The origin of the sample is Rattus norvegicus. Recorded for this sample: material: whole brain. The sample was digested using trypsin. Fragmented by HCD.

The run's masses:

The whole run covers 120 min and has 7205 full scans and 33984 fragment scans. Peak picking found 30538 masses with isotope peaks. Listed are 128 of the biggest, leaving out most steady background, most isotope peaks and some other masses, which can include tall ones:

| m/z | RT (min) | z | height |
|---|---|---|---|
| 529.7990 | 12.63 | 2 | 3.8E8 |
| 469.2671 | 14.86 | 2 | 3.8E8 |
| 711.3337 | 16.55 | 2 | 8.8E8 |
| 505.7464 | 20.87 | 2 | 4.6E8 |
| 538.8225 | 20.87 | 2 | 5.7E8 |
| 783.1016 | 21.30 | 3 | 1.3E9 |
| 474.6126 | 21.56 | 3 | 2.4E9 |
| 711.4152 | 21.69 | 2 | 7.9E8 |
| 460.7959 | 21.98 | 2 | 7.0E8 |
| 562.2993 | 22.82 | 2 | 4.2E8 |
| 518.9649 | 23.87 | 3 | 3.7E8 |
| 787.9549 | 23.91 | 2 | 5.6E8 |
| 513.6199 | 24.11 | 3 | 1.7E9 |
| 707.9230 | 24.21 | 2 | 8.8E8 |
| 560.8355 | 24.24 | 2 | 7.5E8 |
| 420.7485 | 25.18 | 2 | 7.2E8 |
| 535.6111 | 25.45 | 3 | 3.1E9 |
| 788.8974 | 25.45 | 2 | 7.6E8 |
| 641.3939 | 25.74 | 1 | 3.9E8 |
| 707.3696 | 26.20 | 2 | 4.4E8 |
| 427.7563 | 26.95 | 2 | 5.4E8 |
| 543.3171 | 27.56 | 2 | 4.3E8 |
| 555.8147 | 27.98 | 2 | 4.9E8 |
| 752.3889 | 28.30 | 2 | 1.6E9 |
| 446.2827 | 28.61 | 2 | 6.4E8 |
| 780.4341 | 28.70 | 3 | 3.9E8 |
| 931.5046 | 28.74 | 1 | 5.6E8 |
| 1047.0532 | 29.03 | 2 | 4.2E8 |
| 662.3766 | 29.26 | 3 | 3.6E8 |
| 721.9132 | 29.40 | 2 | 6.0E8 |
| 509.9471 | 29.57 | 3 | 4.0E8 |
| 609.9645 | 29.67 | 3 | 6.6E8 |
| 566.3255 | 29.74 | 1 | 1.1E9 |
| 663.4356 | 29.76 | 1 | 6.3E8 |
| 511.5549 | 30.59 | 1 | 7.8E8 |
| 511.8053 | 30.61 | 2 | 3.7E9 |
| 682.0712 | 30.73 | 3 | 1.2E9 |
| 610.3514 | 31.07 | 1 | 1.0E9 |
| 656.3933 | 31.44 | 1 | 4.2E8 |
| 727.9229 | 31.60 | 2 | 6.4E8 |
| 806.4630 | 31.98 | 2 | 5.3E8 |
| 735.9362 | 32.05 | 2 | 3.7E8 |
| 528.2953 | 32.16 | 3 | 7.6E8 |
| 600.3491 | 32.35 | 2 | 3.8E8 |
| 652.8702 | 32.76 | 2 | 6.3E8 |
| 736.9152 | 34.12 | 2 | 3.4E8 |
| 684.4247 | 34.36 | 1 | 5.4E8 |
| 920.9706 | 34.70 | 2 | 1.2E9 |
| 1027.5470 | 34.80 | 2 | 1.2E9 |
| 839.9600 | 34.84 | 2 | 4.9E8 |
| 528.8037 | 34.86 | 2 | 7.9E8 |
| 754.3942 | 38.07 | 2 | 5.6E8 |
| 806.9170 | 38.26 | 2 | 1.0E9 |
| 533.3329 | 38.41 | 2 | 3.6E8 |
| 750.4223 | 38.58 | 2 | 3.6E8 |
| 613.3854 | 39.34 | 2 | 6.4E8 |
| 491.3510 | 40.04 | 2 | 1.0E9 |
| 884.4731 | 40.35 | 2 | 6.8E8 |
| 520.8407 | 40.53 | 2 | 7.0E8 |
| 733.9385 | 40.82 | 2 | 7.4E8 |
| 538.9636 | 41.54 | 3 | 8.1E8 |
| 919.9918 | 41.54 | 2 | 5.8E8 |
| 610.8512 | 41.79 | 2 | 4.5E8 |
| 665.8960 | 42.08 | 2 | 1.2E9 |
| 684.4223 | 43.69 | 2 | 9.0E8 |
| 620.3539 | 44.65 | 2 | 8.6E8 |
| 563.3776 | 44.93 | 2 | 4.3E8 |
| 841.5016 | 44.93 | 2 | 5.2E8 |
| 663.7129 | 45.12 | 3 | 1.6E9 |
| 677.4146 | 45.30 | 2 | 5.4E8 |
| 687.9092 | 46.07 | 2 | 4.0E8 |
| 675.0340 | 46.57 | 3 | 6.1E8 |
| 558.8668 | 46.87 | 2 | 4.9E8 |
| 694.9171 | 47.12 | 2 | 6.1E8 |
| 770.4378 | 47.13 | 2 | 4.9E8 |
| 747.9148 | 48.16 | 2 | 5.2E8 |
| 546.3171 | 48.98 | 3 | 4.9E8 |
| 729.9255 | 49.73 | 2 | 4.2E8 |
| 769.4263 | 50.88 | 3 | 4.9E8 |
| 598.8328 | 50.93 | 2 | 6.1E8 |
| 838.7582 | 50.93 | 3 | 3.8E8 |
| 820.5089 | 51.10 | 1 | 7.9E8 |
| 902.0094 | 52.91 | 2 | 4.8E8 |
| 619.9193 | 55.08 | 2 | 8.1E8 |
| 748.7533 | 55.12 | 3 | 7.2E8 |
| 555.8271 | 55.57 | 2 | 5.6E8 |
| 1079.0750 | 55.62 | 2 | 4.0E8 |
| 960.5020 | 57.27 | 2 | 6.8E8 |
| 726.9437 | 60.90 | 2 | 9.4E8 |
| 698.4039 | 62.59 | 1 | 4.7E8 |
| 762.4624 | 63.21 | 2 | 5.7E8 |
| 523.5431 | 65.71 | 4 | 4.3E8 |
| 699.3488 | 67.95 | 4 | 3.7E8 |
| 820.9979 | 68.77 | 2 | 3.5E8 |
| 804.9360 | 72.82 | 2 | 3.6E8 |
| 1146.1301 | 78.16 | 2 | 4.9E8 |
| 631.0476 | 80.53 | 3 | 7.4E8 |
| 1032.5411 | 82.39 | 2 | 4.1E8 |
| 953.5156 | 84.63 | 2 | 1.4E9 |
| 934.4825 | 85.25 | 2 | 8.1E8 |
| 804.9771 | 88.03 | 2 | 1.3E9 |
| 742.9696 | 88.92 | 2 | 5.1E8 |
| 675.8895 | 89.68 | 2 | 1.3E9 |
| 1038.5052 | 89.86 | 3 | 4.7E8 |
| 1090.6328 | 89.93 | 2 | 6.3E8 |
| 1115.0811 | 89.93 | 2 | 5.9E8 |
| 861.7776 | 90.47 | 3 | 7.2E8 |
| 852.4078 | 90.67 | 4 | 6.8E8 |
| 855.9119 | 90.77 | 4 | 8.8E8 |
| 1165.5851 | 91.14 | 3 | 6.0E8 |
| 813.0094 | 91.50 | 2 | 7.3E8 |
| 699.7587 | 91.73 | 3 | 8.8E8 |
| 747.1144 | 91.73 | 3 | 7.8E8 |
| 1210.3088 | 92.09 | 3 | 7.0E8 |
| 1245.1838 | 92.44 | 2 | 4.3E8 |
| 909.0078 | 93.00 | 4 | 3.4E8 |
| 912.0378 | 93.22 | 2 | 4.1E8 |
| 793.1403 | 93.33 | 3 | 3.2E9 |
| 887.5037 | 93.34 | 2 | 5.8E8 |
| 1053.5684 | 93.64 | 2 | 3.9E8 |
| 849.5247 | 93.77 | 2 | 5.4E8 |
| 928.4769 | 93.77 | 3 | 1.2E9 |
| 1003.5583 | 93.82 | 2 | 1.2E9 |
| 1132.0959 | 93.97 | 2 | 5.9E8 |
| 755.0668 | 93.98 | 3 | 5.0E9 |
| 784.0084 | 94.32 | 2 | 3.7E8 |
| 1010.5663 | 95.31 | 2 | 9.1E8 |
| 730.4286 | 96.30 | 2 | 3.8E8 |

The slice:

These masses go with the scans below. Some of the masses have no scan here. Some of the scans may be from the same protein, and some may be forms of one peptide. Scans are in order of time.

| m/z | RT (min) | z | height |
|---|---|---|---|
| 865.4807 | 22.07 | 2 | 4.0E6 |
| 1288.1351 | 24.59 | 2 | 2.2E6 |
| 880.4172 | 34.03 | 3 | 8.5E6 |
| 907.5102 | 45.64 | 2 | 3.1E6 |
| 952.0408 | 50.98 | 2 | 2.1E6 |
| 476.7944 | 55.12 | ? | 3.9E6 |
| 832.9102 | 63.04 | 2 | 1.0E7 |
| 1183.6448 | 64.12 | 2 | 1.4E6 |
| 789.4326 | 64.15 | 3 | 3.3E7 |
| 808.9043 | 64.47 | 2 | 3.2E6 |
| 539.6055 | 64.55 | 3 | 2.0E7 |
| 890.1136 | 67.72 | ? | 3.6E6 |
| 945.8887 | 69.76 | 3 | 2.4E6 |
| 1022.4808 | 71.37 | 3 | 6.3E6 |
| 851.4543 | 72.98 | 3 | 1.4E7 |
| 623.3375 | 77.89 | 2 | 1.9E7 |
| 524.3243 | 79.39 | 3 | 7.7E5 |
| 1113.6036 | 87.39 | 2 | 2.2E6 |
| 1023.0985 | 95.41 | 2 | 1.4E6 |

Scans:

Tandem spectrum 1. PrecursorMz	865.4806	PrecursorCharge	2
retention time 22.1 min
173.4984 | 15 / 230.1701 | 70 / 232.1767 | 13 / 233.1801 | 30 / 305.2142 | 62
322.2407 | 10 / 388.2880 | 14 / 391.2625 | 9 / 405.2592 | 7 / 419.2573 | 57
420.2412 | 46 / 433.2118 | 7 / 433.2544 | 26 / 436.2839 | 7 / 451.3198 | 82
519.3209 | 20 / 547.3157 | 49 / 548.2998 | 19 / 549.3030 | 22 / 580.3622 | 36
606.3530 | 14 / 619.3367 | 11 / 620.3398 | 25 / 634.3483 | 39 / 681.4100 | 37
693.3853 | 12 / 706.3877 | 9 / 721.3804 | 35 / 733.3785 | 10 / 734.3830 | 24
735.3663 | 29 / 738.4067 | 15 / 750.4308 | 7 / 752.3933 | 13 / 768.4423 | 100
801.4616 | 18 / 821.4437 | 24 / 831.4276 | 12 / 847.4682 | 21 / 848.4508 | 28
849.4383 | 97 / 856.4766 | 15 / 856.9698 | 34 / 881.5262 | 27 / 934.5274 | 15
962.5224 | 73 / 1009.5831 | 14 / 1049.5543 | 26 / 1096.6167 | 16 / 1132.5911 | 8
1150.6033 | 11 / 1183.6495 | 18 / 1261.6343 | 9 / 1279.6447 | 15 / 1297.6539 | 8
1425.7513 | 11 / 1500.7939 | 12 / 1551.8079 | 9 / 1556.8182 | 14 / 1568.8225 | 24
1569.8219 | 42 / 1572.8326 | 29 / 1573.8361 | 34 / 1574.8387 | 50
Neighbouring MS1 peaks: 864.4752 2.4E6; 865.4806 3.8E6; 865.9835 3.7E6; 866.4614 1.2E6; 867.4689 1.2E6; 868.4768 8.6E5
Best candidate: (+304.21)-NQSSQISTEK(+304.21)
Confidence: 99%
Labelled peaks:
451.3198	y1
580.3622	y2
681.4100	y3
768.4423	y4
881.5262	y5
1009.5831	y6
1096.6167	y7
1183.6495	y8
419.2573	b1
547.3157	b2
634.3483	b3
721.3804	b4
849.4383	b5
962.5224	b6
1049.5543	b7
1150.6033	b8
1279.6447	b9
750.4308	y4-18
831.4276	b5-18
1132.5911	b8-18
1261.6343	b9-18
391.2625	a1
519.3209	a2
606.3530	a3
693.3853	a4
821.4437	a5
934.5274	a6
856.4766	precursor-18^2
856.9698	precursor-17^2
305.2142	intact tag

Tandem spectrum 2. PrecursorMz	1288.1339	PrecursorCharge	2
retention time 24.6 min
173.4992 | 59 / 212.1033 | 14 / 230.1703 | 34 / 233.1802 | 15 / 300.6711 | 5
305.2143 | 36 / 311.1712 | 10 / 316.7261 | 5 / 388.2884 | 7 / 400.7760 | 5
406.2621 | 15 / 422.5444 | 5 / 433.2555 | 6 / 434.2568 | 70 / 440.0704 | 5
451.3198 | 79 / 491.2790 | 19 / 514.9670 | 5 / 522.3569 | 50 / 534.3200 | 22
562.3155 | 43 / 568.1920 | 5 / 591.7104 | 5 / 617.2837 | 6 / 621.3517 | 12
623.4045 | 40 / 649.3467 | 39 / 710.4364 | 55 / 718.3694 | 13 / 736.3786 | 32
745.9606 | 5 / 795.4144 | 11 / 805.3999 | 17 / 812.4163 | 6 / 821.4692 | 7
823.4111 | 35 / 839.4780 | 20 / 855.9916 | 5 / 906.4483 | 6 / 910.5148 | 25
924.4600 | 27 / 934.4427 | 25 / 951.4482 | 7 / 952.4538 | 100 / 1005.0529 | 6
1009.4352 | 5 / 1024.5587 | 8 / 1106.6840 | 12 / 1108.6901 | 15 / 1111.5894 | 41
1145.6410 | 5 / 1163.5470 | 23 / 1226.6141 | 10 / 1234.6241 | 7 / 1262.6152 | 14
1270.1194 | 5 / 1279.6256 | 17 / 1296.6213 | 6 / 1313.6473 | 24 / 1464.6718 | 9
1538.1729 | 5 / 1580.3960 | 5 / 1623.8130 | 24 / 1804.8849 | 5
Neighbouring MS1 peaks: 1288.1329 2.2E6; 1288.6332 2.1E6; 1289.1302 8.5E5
Best candidate: (+304.21)-EGASSSEPNVSDSNAESTAK(+304.21)
Confidence: 99%
Labelled peaks:
451.3198	y1
522.3569	y2
623.4045	y3
710.4364	y4
839.4780	y5
910.5148	y6
1024.5587	y7
1111.5894	y8
1226.6141	y9
1313.6473	y10
1623.8130	y13
812.4163	y13^2
434.2568	b1
491.2790	b2
562.3155	b3
649.3467	b4
736.3786	b5
823.4111	b6
952.4538	b7
1163.5470	b9
1262.6152	b10
1464.6718	b12
821.4692	y5-18
1296.6213	y10-17
718.3694	b5-18
805.3999	b6-18
934.4427	b7-18
406.2621	a1
534.3200	a3
621.3517	a4
795.4144	a6
924.4600	a7
1234.6241	a10
1279.6256	precursor-17^2
212.1033	internal-PN
311.1712	internal-PNV
305.2143	intact tag

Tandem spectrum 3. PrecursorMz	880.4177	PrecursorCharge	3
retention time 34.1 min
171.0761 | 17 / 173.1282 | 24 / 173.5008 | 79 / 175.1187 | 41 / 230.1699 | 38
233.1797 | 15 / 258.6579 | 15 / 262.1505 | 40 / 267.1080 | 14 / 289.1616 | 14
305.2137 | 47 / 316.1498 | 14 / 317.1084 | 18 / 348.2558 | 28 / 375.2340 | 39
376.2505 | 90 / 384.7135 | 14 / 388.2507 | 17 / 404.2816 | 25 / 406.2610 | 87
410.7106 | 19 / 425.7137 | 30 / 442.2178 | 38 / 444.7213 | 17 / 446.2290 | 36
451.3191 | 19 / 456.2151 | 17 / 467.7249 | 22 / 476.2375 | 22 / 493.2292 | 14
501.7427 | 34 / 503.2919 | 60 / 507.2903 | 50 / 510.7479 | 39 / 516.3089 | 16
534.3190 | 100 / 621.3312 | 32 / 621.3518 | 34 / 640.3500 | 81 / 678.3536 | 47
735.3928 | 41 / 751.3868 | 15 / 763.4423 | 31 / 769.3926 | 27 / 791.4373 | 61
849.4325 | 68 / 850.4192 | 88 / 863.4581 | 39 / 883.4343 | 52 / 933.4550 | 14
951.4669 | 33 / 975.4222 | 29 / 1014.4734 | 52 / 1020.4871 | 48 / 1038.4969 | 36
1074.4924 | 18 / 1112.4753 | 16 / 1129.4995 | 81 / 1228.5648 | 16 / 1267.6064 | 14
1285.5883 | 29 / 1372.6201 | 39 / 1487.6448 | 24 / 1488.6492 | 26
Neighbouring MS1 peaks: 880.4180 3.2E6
Best candidate: (+304.21)-TQSNDTSLDSGVDMNEHQLSR as its M+1 isotope
Confidence: 90%
Labelled peaks:
175.1187	y1
262.1505	y2
375.2340	y3
503.2919	y4
640.3500	y5
769.3926	y6
883.4343	y7
442.2178	y7^2
1014.4734	y8
1129.4995	y9
1228.5648	y10
1285.5883	y11
1372.6201	y12
1487.6448	y13
406.2610	b1
534.3190	b2
621.3518	b3
735.3928	b4
850.4192	b5
951.4669	b6
1038.4969	b7
751.3868	y6-18
1112.4753	y9-17
516.3089	b2-18
933.4550	b6-18
1020.4871	b7-18
267.1080	internal-EH
316.1498	internal-SLD
317.1084	internal-SND
305.2137	intact tag
1488.6492	y13+i

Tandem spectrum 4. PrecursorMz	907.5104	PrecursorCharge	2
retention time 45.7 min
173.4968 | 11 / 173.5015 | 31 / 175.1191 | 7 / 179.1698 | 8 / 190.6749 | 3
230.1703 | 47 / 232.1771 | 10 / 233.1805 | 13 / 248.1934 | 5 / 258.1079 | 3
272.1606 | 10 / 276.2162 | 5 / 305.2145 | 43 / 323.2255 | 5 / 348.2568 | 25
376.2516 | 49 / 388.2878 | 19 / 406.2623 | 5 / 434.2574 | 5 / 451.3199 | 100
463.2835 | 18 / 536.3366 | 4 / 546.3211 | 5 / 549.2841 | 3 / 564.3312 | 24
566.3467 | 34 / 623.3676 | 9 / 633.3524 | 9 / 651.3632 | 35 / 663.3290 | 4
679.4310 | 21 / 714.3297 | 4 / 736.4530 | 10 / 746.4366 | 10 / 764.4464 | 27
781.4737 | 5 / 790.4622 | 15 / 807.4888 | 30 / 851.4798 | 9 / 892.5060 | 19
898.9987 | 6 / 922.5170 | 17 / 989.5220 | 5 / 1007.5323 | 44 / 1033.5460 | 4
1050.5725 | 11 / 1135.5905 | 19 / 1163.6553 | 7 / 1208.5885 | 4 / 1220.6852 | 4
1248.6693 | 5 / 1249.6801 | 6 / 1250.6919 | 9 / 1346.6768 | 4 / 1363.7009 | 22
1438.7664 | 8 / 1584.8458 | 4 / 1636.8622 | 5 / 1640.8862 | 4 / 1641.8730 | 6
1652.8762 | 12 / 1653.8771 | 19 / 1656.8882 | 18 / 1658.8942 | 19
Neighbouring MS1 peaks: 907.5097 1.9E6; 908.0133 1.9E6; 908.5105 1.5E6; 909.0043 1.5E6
Best candidate: (+304.21)-ASTSLQDQLDK(+304.21)
Confidence: 99%
Labelled peaks:
451.3199	y1
566.3467	y2
679.4310	y3
807.4888	y4
922.5170	y5
1050.5725	y6
1163.6553	y7
1250.6919	y8
1438.7664	y10
376.2516	b1
463.2835	b2
564.3312	b3
651.3632	b4
764.4464	b5
892.5060	b6
1007.5323	b7
1135.5905	b8
1248.6693	b9
1363.7009	b10
790.4622	y4-17
1033.5460	y6-17
546.3211	b3-18
633.3524	b4-18
746.4366	b5-18
989.5220	b7-18
1346.6768	b10-17
348.2568	a1
536.3366	a3
623.3676	a4
736.4530	a5
1220.6852	a9
898.9987	precursor-17^2
305.2145	intact tag
1249.6801	b9+i

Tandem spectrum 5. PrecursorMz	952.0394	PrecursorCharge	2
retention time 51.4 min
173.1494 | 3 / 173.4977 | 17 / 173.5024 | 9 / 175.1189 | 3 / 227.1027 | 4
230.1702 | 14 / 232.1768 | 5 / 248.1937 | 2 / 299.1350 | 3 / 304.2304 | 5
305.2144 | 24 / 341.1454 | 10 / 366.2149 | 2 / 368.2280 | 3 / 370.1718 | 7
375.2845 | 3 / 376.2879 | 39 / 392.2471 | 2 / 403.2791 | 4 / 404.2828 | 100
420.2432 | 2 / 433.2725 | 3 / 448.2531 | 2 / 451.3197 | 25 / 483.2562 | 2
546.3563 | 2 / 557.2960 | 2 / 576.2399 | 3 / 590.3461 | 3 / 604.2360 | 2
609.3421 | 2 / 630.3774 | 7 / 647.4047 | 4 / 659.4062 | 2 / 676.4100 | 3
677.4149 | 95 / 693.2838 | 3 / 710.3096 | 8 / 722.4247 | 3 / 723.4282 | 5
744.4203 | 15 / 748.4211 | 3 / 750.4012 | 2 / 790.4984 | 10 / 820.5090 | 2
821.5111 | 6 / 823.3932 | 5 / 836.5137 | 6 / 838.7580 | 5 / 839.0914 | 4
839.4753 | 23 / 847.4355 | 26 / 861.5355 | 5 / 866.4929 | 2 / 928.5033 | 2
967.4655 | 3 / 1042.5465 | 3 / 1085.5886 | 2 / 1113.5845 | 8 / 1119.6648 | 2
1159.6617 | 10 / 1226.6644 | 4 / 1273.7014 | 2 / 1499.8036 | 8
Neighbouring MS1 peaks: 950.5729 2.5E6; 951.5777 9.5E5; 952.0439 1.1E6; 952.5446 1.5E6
Best candidate: (+304.21)-VPENPSNALPEK(+304.21)
Confidence: 99%
Labelled peaks:
451.3197	y1
677.4149	y3
790.4984	y4
861.5355	y5
1159.6617	y8
1273.7014	y9
1499.8036	y11
750.4012	y11^2
404.2828	b1
630.3774	b3
744.4203	b4
928.5033	b6
1042.5465	b7
1113.5845	b8
1226.6644	b9
659.4062	y3-18
376.2879	a1
1085.5886	a8
227.1027	internal-PE
299.1350	internal-NPS
341.1454	internal-PEN
370.1718	internal-PSNA
483.2562	internal-PSNAL
305.2144	intact tag

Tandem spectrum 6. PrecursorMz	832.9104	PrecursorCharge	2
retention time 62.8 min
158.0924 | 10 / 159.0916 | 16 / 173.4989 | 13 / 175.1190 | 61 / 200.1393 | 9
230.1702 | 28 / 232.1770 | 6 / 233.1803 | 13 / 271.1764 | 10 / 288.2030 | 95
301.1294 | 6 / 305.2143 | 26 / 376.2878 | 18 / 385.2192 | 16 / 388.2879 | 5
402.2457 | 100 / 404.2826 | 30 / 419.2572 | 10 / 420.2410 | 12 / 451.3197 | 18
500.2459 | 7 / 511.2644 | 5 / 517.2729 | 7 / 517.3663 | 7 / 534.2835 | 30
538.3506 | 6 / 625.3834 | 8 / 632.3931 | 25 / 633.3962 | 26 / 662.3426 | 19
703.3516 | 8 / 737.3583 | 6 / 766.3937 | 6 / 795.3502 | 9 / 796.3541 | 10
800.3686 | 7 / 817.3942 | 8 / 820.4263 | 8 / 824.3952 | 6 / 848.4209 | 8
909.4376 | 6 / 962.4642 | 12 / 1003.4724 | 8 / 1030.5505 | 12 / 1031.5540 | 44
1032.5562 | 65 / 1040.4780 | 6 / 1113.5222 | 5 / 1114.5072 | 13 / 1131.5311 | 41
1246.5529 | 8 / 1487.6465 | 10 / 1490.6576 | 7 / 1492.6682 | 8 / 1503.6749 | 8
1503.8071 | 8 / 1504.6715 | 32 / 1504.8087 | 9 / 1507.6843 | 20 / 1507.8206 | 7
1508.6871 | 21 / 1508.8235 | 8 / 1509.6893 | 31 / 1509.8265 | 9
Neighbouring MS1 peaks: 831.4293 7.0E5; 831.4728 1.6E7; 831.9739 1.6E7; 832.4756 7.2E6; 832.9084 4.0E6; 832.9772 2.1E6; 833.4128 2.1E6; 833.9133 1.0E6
Best candidate: (+304.21)-NDQWNWDNIR
Confidence: 99%
Labelled peaks:
175.1190	y1
288.2030	y2
402.2457	y3
517.2729	y4
703.3516	y5
817.3942	y6
1003.4724	y7
1131.5311	y8
1246.5529	y9
419.2572	b1
534.2835	b2
662.3426	b3
848.4209	b4
962.4642	b5
158.0924	y1-17
271.1764	y2-17
385.2192	y3-17
500.2459	y4-17
800.3686	y6-17
1113.5222	y8-18
1114.5072	y8-17
820.4263	a4
824.3952	precursor-17^2
301.1294	internal-WN
159.0916	imm W
305.2143	intact tag

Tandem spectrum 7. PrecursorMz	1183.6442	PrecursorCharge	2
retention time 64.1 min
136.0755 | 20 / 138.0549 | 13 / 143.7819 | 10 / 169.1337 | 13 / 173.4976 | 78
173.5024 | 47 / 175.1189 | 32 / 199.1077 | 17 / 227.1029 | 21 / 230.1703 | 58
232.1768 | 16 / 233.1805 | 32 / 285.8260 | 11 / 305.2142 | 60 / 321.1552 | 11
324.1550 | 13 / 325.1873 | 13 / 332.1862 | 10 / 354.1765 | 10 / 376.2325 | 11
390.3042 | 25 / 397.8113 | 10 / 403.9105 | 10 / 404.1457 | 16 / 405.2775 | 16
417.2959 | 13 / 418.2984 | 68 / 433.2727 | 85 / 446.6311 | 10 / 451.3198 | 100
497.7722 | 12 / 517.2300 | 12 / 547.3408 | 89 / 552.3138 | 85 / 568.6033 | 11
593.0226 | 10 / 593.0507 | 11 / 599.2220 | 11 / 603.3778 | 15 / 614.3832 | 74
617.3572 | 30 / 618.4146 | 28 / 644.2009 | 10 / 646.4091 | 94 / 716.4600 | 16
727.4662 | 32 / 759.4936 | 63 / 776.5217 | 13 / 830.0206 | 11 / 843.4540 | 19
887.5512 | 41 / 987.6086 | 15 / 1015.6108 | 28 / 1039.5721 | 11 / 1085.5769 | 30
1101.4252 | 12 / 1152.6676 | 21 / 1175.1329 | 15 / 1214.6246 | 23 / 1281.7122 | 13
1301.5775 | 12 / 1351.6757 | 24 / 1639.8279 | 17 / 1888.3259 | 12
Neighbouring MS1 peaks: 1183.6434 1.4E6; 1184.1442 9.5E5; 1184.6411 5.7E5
Best candidate: (+304.21)-IEVLQQHENEDIYK(+304.21)
Confidence: 99%
Labelled peaks:
451.3198	y1
614.3832	y2
727.4662	y3
1085.5769	y6
1214.6246	y7
1351.6757	y8
418.2984	b1
547.3408	b2
646.4091	b3
759.4936	b4
887.5512	b5
1015.6108	b6
1152.6676	b7
1281.7122	b8
1639.8279	b11
390.3042	a1
618.4146	a3
987.6086	a6
1175.1329	precursor-17^2
136.0755	imm Y
305.2142	intact tag

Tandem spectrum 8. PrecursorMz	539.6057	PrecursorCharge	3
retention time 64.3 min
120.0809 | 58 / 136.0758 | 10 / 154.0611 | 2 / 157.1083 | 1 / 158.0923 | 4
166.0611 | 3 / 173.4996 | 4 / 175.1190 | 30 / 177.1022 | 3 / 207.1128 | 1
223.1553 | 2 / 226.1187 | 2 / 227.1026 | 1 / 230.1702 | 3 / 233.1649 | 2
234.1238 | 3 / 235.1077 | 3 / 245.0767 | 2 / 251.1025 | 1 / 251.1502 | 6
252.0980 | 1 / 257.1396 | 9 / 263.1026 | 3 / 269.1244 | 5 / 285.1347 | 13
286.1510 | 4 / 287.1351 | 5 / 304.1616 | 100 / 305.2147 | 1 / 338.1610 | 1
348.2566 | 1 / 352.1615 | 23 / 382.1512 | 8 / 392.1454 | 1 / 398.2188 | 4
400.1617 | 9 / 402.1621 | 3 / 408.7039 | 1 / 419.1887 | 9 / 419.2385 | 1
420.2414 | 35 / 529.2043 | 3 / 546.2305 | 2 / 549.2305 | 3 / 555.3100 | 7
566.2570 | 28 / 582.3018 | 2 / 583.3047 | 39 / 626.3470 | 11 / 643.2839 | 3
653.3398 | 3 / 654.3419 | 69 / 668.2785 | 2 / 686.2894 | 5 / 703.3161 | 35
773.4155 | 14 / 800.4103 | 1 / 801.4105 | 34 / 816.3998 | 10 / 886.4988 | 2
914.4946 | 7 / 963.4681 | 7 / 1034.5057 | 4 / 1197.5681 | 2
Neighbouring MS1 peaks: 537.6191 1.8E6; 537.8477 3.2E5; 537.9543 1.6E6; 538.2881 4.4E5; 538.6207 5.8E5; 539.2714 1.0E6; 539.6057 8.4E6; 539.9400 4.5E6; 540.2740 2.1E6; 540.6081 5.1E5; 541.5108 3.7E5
Best candidate: (+304.21)-DYAFIHFDER
Confidence: 99%
Labelled peaks:
175.1190	y1
304.1616	y2
419.1887	y3
566.2570	y4
703.3161	y5
352.1615	y5^2
816.3998	y6
408.7039	y6^2
963.4681	y7
1034.5057	y8
1197.5681	y9
420.2414	b1
583.3047	b2
654.3419	b3
801.4105	b4
914.4946	b5
157.1083	y1-18
158.0923	y1-17
286.1510	y2-18
287.1351	y2-17
402.1621	y3-17
549.2305	y4-17
686.2894	y5-17
555.3100	a2
626.3470	a3
773.4155	a4
886.4988	a5
207.1128	internal-YA-28
223.1553	internal-IH-28
235.1077	internal-YA
245.0767	internal-DE
251.1502	internal-IH
257.1396	internal-HF-28
263.1026	internal-FD
285.1347	internal-HF
392.1454	internal-FDE
398.2188	internal-FIH
400.1617	internal-HFD
529.2043	internal-HFDE
120.0809	imm F
136.0758	imm Y
305.2147	intact tag

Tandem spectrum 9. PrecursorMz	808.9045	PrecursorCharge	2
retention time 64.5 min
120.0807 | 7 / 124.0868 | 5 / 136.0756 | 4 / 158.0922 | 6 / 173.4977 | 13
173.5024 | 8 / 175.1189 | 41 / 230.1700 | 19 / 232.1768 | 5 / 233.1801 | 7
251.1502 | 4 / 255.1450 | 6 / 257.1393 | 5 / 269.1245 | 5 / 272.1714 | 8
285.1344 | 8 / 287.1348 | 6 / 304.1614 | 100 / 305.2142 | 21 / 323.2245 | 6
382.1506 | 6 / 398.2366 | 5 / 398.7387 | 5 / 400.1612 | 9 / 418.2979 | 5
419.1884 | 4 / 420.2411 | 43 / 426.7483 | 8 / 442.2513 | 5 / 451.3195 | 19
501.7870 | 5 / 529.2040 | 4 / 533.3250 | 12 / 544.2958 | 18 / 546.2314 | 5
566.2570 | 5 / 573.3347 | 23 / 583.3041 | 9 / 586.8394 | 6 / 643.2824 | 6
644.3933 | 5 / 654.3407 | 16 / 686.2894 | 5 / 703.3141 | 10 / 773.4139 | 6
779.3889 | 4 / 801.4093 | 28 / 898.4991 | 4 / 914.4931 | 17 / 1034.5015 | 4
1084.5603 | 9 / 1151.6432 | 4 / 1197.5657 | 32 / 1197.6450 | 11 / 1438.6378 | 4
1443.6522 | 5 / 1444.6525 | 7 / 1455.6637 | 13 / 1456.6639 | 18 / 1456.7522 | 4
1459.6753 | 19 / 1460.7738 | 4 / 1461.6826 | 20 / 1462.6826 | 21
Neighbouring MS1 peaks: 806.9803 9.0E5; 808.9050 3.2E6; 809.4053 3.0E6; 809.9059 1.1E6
The same neutral mass as scan 8, at another charge and at about the same time. Recurring here: that scan's b5, y1, y2, y3, y4, y5, y8 and y9.
Best candidate: (+304.21)-DYAFIHFDER
Confidence: 99%
Labelled peaks:
175.1189	y1
304.1614	y2
419.1884	y3
566.2570	y4
703.3141	y5
1034.5015	y8
1197.5657	y9
420.2411	b1
583.3041	b2
654.3407	b3
801.4093	b4
914.4931	b5
158.0922	y1-17
287.1348	y2-17
686.2894	y5-17
773.4139	a4
251.1502	internal-IH
257.1393	internal-HF-28
285.1344	internal-HF
400.1612	internal-HFD
529.2040	internal-HFDE
120.0807	imm F
136.0756	imm Y
305.2142	intact tag

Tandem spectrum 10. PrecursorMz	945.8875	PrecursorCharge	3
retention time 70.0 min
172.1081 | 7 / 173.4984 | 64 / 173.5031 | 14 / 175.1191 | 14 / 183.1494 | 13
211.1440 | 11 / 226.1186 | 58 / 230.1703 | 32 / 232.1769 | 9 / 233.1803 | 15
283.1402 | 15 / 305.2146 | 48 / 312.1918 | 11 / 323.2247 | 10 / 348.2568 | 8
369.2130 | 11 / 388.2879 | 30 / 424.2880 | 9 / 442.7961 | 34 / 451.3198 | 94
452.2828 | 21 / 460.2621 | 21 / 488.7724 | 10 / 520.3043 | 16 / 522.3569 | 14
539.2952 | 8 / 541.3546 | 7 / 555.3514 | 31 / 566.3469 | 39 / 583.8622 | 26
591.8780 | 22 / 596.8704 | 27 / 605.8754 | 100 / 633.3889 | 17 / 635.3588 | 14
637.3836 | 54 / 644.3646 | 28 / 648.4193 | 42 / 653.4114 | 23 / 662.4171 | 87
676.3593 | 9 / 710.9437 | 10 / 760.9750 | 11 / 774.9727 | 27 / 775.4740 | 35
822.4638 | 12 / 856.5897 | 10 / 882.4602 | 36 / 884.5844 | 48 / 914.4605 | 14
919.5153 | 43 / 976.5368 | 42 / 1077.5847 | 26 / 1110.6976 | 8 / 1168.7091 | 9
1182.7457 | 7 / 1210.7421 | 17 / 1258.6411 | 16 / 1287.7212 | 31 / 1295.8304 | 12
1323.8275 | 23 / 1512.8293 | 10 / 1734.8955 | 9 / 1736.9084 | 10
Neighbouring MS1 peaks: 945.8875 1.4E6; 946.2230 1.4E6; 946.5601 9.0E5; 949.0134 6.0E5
Best candidate: (+304.21)-FK(+304.21)PQTIPQPLTGPGQADK(+304.21)
Confidence: 99%
Labelled peaks:
451.3198	y1
566.3469	y2
637.3836	y3
822.4638	y5
919.5153	y6
460.2621	y6^2
976.5368	y7
488.7724	y7^2
1077.5847	y8
539.2952	y8^2
1287.7212	y10
644.3646	y10^2
1512.8293	y12
452.2828	b1
884.5844	b2
442.7961	b2^2
555.3514	b4^2
1210.7421	b5
605.8754	b5^2
1323.8275	b6
662.4171	b6^2
710.9437	b7^2
774.9727	b8^2
635.3588	y10-18^2
596.8704	b5-18^2
653.4114	b6-18^2
424.2880	a1
856.5897	a2
1182.7457	a5
1295.8304	a6
183.1494	internal-IP-28
211.1440	internal-IP
226.1186	internal-PQ
283.1402	internal-PGQ
312.1918	internal-TIP
369.2130	internal-PLTG
305.2146	intact tag
775.4740	b8^2+i

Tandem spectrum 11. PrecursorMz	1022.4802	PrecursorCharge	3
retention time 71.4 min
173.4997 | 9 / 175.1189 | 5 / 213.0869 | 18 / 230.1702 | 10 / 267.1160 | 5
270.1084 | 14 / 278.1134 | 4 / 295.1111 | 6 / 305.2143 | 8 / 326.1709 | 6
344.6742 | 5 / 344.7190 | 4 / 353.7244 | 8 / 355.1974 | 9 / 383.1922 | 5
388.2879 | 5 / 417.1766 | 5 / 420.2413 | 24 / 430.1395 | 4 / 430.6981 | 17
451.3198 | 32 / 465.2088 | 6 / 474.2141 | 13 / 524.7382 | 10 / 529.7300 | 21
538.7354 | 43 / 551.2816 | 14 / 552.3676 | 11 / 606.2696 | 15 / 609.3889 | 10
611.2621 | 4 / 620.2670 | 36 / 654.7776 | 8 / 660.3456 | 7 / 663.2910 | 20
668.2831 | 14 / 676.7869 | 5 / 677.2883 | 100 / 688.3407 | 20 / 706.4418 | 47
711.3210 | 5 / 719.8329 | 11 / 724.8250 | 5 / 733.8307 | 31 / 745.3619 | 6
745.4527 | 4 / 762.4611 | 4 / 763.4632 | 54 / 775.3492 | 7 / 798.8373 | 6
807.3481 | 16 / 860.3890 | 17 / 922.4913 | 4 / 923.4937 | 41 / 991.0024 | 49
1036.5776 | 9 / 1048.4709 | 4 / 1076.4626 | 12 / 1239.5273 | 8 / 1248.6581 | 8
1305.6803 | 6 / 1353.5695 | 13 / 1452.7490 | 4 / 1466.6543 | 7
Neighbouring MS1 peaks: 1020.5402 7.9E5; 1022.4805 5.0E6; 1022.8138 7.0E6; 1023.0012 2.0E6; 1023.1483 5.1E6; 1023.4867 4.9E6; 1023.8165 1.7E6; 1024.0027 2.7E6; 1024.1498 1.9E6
Best candidate: (+304.21)-DMHGDSEYNIM(+15.99)FGPDIC(+57.02)GPGTK(+304.21)
Confidence: 99%
Labelled peaks:
451.3198	y1
552.3676	y2
609.3889	y3
706.4418	y4
353.7244	y4^2
763.4632	y5
923.4937	y6
1036.5776	y7
1248.6581	y9
1305.6803	y10
1452.7490	y11
420.2413	b1
551.2816	b2
688.3407	b3
344.6742	b3^2
745.3619	b4
860.3890	b5
430.6981	b5^2
474.2141	b6^2
1076.4626	b7
538.7354	b7^2
1239.5273	b8
620.2670	b8^2
1353.5695	b9
677.2883	b9^2
1466.6543	b10
733.8307	b10^2
807.3481	b11^2
344.7190	y4-18^2
745.4527	y5-18
465.2088	b6-18^2
529.7300	b7-18^2
611.2621	b8-18^2
668.2831	b9-18^2
724.8250	b10-18^2
798.8373	b11-17^2
660.3456	a3
1048.4709	a7
213.0869	internal-PD
267.1160	internal-M(+15.99)F-28
270.1084	internal-GPD
278.1134	internal-YN
295.1111	internal-M(+15.99)F
326.1709	internal-PDI
383.1922	internal-GPDI
417.1766	internal-FGPD
305.2143	intact tag

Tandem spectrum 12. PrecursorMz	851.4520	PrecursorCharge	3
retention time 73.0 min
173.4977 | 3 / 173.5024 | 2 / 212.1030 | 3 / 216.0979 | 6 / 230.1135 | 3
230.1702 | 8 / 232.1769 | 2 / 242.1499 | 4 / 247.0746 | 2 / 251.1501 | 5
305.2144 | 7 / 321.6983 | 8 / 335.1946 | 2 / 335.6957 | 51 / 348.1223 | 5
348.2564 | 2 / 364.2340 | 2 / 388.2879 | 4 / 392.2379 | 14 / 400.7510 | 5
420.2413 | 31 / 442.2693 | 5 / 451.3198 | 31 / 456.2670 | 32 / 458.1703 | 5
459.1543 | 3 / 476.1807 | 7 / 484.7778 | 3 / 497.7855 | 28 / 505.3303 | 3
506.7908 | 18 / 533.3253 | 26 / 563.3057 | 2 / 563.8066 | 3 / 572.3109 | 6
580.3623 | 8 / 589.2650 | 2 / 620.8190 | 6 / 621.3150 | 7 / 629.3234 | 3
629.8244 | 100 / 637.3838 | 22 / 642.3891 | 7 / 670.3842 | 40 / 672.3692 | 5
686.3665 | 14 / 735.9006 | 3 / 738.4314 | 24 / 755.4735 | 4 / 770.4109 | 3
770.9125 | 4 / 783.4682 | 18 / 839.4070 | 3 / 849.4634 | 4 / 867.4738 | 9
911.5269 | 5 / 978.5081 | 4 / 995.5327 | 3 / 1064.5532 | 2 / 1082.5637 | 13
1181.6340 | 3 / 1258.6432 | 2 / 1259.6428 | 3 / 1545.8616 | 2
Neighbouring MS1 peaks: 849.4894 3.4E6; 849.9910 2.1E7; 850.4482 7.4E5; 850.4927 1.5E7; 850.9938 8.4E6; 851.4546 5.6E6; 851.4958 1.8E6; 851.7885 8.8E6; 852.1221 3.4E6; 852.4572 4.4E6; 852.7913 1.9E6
Best candidate: (+304.21)-DIHIQTMDLVSQETGEK(+304.21)
Confidence: 99%
Labelled peaks:
451.3198	y1
580.3623	y2
637.3838	y3
738.4314	y4
867.4738	y5
995.5327	y6
1082.5637	y7
1181.6340	y8
420.2413	b1
533.3253	b2
670.3842	b3
335.6957	b3^2
783.4682	b4
392.2379	b4^2
911.5269	b5
456.2670	b5^2
506.7908	b6^2
572.3109	b7^2
1258.6432	b8
629.8244	b8^2
686.3665	b9^2
735.9006	b10^2
849.4634	y5-18
978.5081	y6-17
1064.5532	y7-18
497.7855	b6-18^2
563.3057	b7-18^2
620.8190	b8-18^2
621.3150	b8-17^2
770.4109	b11-18^2
505.3303	a2
642.3891	a3
755.4735	a4
212.1030	internal-QT-18
216.0979	internal-SQ
230.1135	internal-QT
242.1499	internal-IQ
247.0746	internal-MD
251.1501	internal-IH
348.1223	internal-TMD
364.2340	internal-IHI
476.1807	internal-QTMD
305.2144	intact tag
563.8066	b7-18^2+i
770.9125	b11-18^2+i
1259.6428	b8+i

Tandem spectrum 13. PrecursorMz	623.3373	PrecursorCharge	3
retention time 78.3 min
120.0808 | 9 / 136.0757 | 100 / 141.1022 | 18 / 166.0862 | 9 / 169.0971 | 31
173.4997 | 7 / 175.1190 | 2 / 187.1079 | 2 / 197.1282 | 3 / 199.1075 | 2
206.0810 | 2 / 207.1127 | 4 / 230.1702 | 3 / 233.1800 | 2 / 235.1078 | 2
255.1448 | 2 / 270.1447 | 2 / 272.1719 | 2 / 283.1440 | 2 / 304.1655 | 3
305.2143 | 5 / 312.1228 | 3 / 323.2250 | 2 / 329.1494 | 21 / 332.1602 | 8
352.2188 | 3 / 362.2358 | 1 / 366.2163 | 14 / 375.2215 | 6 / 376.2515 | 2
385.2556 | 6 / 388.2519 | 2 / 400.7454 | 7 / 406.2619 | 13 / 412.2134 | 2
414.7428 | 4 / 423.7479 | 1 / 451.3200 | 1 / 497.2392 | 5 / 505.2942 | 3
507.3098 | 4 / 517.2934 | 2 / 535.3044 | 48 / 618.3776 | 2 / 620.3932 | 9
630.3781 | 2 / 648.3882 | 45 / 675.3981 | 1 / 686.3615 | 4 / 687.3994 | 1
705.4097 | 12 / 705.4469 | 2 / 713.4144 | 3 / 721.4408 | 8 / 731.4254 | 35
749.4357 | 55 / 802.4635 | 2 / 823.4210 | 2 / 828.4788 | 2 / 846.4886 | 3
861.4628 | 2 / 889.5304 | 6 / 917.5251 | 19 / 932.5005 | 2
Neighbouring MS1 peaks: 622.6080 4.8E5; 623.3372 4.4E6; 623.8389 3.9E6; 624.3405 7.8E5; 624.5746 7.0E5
Best candidate: (+304.21)-AELGEGALHWDLPR
Confidence: 90%
Labelled peaks:
175.1190	y1
272.1719	y2
385.2556	y3
686.3615	y5
823.4210	y6
412.2134	y6^2
376.2515	b1
505.2942	b2
618.3776	b3
675.3981	b4
861.4628	b6
932.5005	b7
255.1448	y2-17
305.2143	intact tag

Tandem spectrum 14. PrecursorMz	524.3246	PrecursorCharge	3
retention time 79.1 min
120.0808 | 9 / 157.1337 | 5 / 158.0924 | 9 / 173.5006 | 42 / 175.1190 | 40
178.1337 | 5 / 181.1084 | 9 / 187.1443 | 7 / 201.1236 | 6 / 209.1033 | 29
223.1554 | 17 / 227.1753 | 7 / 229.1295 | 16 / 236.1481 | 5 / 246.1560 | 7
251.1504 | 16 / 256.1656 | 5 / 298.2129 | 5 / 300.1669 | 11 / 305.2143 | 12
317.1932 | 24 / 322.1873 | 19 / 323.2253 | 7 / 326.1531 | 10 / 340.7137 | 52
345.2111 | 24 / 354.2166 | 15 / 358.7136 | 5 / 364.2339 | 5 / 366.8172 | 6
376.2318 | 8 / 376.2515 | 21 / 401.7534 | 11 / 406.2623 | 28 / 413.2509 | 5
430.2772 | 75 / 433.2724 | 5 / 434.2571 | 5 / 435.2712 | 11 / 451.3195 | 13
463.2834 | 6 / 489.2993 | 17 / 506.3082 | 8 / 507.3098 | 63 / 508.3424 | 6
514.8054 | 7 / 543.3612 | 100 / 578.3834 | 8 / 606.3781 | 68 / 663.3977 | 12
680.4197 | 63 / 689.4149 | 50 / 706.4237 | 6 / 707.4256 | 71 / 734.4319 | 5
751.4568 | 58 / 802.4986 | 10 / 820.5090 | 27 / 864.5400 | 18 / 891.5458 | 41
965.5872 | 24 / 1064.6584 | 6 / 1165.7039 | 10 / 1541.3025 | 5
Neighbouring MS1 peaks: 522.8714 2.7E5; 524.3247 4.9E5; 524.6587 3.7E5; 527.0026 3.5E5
Best candidate: (+304.21)-TTVTLAHLLAAR
Confidence: 99%
Labelled peaks:
175.1190	y1
246.1560	y2
317.1932	y3
430.2772	y4
543.3612	y5
680.4197	y6
340.7137	y6^2
751.4568	y7
376.2318	y7^2
864.5400	y8
965.5872	y9
1064.6584	y10
1165.7039	y11
406.2623	b1
507.3098	b2
606.3781	b3
707.4256	b4
820.5090	b5
891.5458	b6
514.8054	b7^2
158.0924	y1-17
229.1295	y2-17
300.1669	y3-17
413.2509	y4-17
734.4319	y7-17
489.2993	b2-18
689.4149	b4-18
802.4986	b5-18
578.3834	a3
181.1084	internal-AH-28
201.1236	internal-TV
209.1033	internal-AH
223.1554	internal-HL-28
227.1753	internal-LL
251.1504	internal-HL
256.1656	internal-LAA
298.2129	internal-LLA
322.1873	internal-LAH
364.2339	internal-HLL
435.2712	internal-LAHL
305.2143	intact tag

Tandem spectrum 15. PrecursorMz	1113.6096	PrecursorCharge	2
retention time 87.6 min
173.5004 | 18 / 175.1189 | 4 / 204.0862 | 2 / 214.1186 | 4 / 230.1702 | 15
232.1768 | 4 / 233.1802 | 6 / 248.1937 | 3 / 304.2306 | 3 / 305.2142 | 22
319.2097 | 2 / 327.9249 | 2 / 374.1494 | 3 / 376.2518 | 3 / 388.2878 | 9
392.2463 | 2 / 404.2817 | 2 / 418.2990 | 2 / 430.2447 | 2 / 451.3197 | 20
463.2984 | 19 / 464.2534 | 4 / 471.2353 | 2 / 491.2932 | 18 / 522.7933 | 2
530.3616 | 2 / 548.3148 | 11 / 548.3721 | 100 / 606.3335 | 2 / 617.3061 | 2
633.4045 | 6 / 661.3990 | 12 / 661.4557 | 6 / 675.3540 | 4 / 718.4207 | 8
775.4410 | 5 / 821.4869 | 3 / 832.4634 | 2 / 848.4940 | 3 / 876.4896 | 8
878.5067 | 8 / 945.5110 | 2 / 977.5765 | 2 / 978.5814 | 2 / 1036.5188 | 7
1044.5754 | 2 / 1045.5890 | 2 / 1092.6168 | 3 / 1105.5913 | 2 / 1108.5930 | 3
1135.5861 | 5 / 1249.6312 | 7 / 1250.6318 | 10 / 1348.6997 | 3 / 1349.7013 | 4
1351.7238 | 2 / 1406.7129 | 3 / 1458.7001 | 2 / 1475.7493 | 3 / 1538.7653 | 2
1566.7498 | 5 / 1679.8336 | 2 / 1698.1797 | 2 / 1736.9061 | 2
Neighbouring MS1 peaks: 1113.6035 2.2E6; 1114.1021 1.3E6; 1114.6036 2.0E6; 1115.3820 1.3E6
Best candidate: (+304.21)-WGLGGTC(+57.02)VNVGC(+57.02)IPK(+304.21)
Confidence: 90%
Labelled peaks:
451.3197	y1
548.3721	y2
661.4557	y3
821.4869	y4
878.5067	y5
977.5765	y6
491.2932	b1
548.3148	b2
661.3990	b3
718.4207	b4
775.4410	b5
876.4896	b6
1036.5188	b7
1135.5861	b8
1249.6312	b9
1348.6997	b10
530.3616	y2-18
463.2984	a1
633.4045	a3
848.4940	a6
214.1186	internal-VN
374.1494	internal-C(+57.02)VN
305.2142	intact tag
978.5814	y6+i
1250.6318	b9+i
1349.7013	b10+i

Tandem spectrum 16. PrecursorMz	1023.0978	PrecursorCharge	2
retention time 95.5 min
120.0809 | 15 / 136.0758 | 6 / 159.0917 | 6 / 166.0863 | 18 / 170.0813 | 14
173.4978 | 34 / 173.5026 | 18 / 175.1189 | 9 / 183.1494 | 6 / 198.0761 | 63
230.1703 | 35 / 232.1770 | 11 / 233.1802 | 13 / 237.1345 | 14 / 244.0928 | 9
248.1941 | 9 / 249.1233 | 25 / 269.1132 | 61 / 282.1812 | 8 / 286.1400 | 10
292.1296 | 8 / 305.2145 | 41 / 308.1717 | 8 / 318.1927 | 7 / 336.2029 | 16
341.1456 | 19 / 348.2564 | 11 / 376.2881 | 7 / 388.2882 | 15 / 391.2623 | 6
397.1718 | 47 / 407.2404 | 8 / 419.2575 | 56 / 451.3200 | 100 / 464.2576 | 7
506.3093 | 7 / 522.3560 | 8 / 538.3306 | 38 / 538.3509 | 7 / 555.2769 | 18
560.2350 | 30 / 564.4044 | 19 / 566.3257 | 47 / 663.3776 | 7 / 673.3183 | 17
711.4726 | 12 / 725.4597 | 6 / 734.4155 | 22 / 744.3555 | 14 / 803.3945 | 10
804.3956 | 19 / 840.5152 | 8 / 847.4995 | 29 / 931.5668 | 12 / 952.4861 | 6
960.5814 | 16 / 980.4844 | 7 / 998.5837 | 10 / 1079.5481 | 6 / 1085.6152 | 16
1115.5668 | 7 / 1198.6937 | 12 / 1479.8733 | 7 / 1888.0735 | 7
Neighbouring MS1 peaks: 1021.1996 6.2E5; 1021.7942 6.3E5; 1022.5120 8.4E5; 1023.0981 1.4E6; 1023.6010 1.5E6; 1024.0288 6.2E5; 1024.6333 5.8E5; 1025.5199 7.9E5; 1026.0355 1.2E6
Best candidate: (+304.21)-NFPALLSTGEFLK(+304.21)
Confidence: 99%
Labelled peaks:
451.3200	y1
564.4044	y2
711.4726	y3
840.5152	y4
998.5837	y6
1085.6152	y7
1198.6937	y8
1479.8733	y11
419.2575	b1
566.3257	b2
663.3776	b3
734.4155	b4
847.4995	b5
960.5814	b6
391.2623	a1
538.3306	a2
282.1812	internal-PAL
120.0809	imm F
305.2145	intact tag

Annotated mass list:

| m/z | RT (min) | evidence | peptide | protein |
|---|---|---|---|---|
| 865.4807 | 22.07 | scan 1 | (+304.21)-NQSSQISTEK(+304.21) | Rock2 |
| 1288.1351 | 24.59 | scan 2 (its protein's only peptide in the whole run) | (+304.21)-EGASSSEPNVSDSNAESTAK(+304.21) | Dgkg (rests on one peptide) |
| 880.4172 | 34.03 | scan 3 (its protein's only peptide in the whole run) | (+304.21)-TQSNDTSLDSGVDMNEHQLSR as its M+1 isotope | Fam171b (rests on one peptide) |
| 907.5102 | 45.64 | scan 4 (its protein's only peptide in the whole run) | (+304.21)-ASTSLQDQLDK(+304.21) | Stau2 (rests on one peptide) |
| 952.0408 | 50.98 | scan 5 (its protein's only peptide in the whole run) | (+304.21)-VPENPSNALPEK(+304.21) | Mrps15 (rests on one peptide) |
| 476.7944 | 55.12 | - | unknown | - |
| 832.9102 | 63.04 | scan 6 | (+304.21)-NDQWNWDNIR | Rock2 |
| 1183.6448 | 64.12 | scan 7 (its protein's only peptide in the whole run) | (+304.21)-IEVLQQHENEDIYK(+304.21) | Kpna3 (rests on one peptide) |
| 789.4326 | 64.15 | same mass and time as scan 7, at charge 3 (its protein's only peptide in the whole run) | (+304.21)-IEVLQQHENEDIYK(+304.21) | Kpna3 (rests on one peptide) |
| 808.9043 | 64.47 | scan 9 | (+304.21)-DYAFIHFDER | Syncrip |
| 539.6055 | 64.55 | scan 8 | (+304.21)-DYAFIHFDER | Syncrip |
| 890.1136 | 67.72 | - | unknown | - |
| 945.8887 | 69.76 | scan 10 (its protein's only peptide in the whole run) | (+304.21)-FK(+304.21)PQTIPQPLTGPGQADK(+304.21) | Ogfr (rests on one peptide) |
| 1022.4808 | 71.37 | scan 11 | (+304.21)-DMHGDSEYNIM(+15.99)FGPDIC(+57.02)GPGTK(+304.21) | Calr |
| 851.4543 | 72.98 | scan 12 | (+304.21)-DIHIQTMDLVSQETGEK(+304.21) | Slk |
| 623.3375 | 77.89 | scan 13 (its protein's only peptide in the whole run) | (+304.21)-AELGEGALHWDLPR | Ap4m1 (rests on one peptide) |
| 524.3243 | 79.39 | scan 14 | (+304.21)-TTVTLAHLLAAR | Fam98b |
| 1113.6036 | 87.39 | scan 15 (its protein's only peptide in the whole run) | (+304.21)-WGLGGTC(+57.02)VNVGC(+57.02)IPK(+304.21) | Txnrd1 (or a close relative) (rests on one peptide) |
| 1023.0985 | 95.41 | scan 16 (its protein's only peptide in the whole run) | (+304.21)-NFPALLSTGEFLK(+304.21) | Klhl9 (rests on one peptide) |

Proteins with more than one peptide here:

- Scans 1 and 6: 2 peptides of Rho-associated protein kinase 2 (Rock2, Q62868). These scans cover residues 356-365 and 547-556 of its 1388 residues.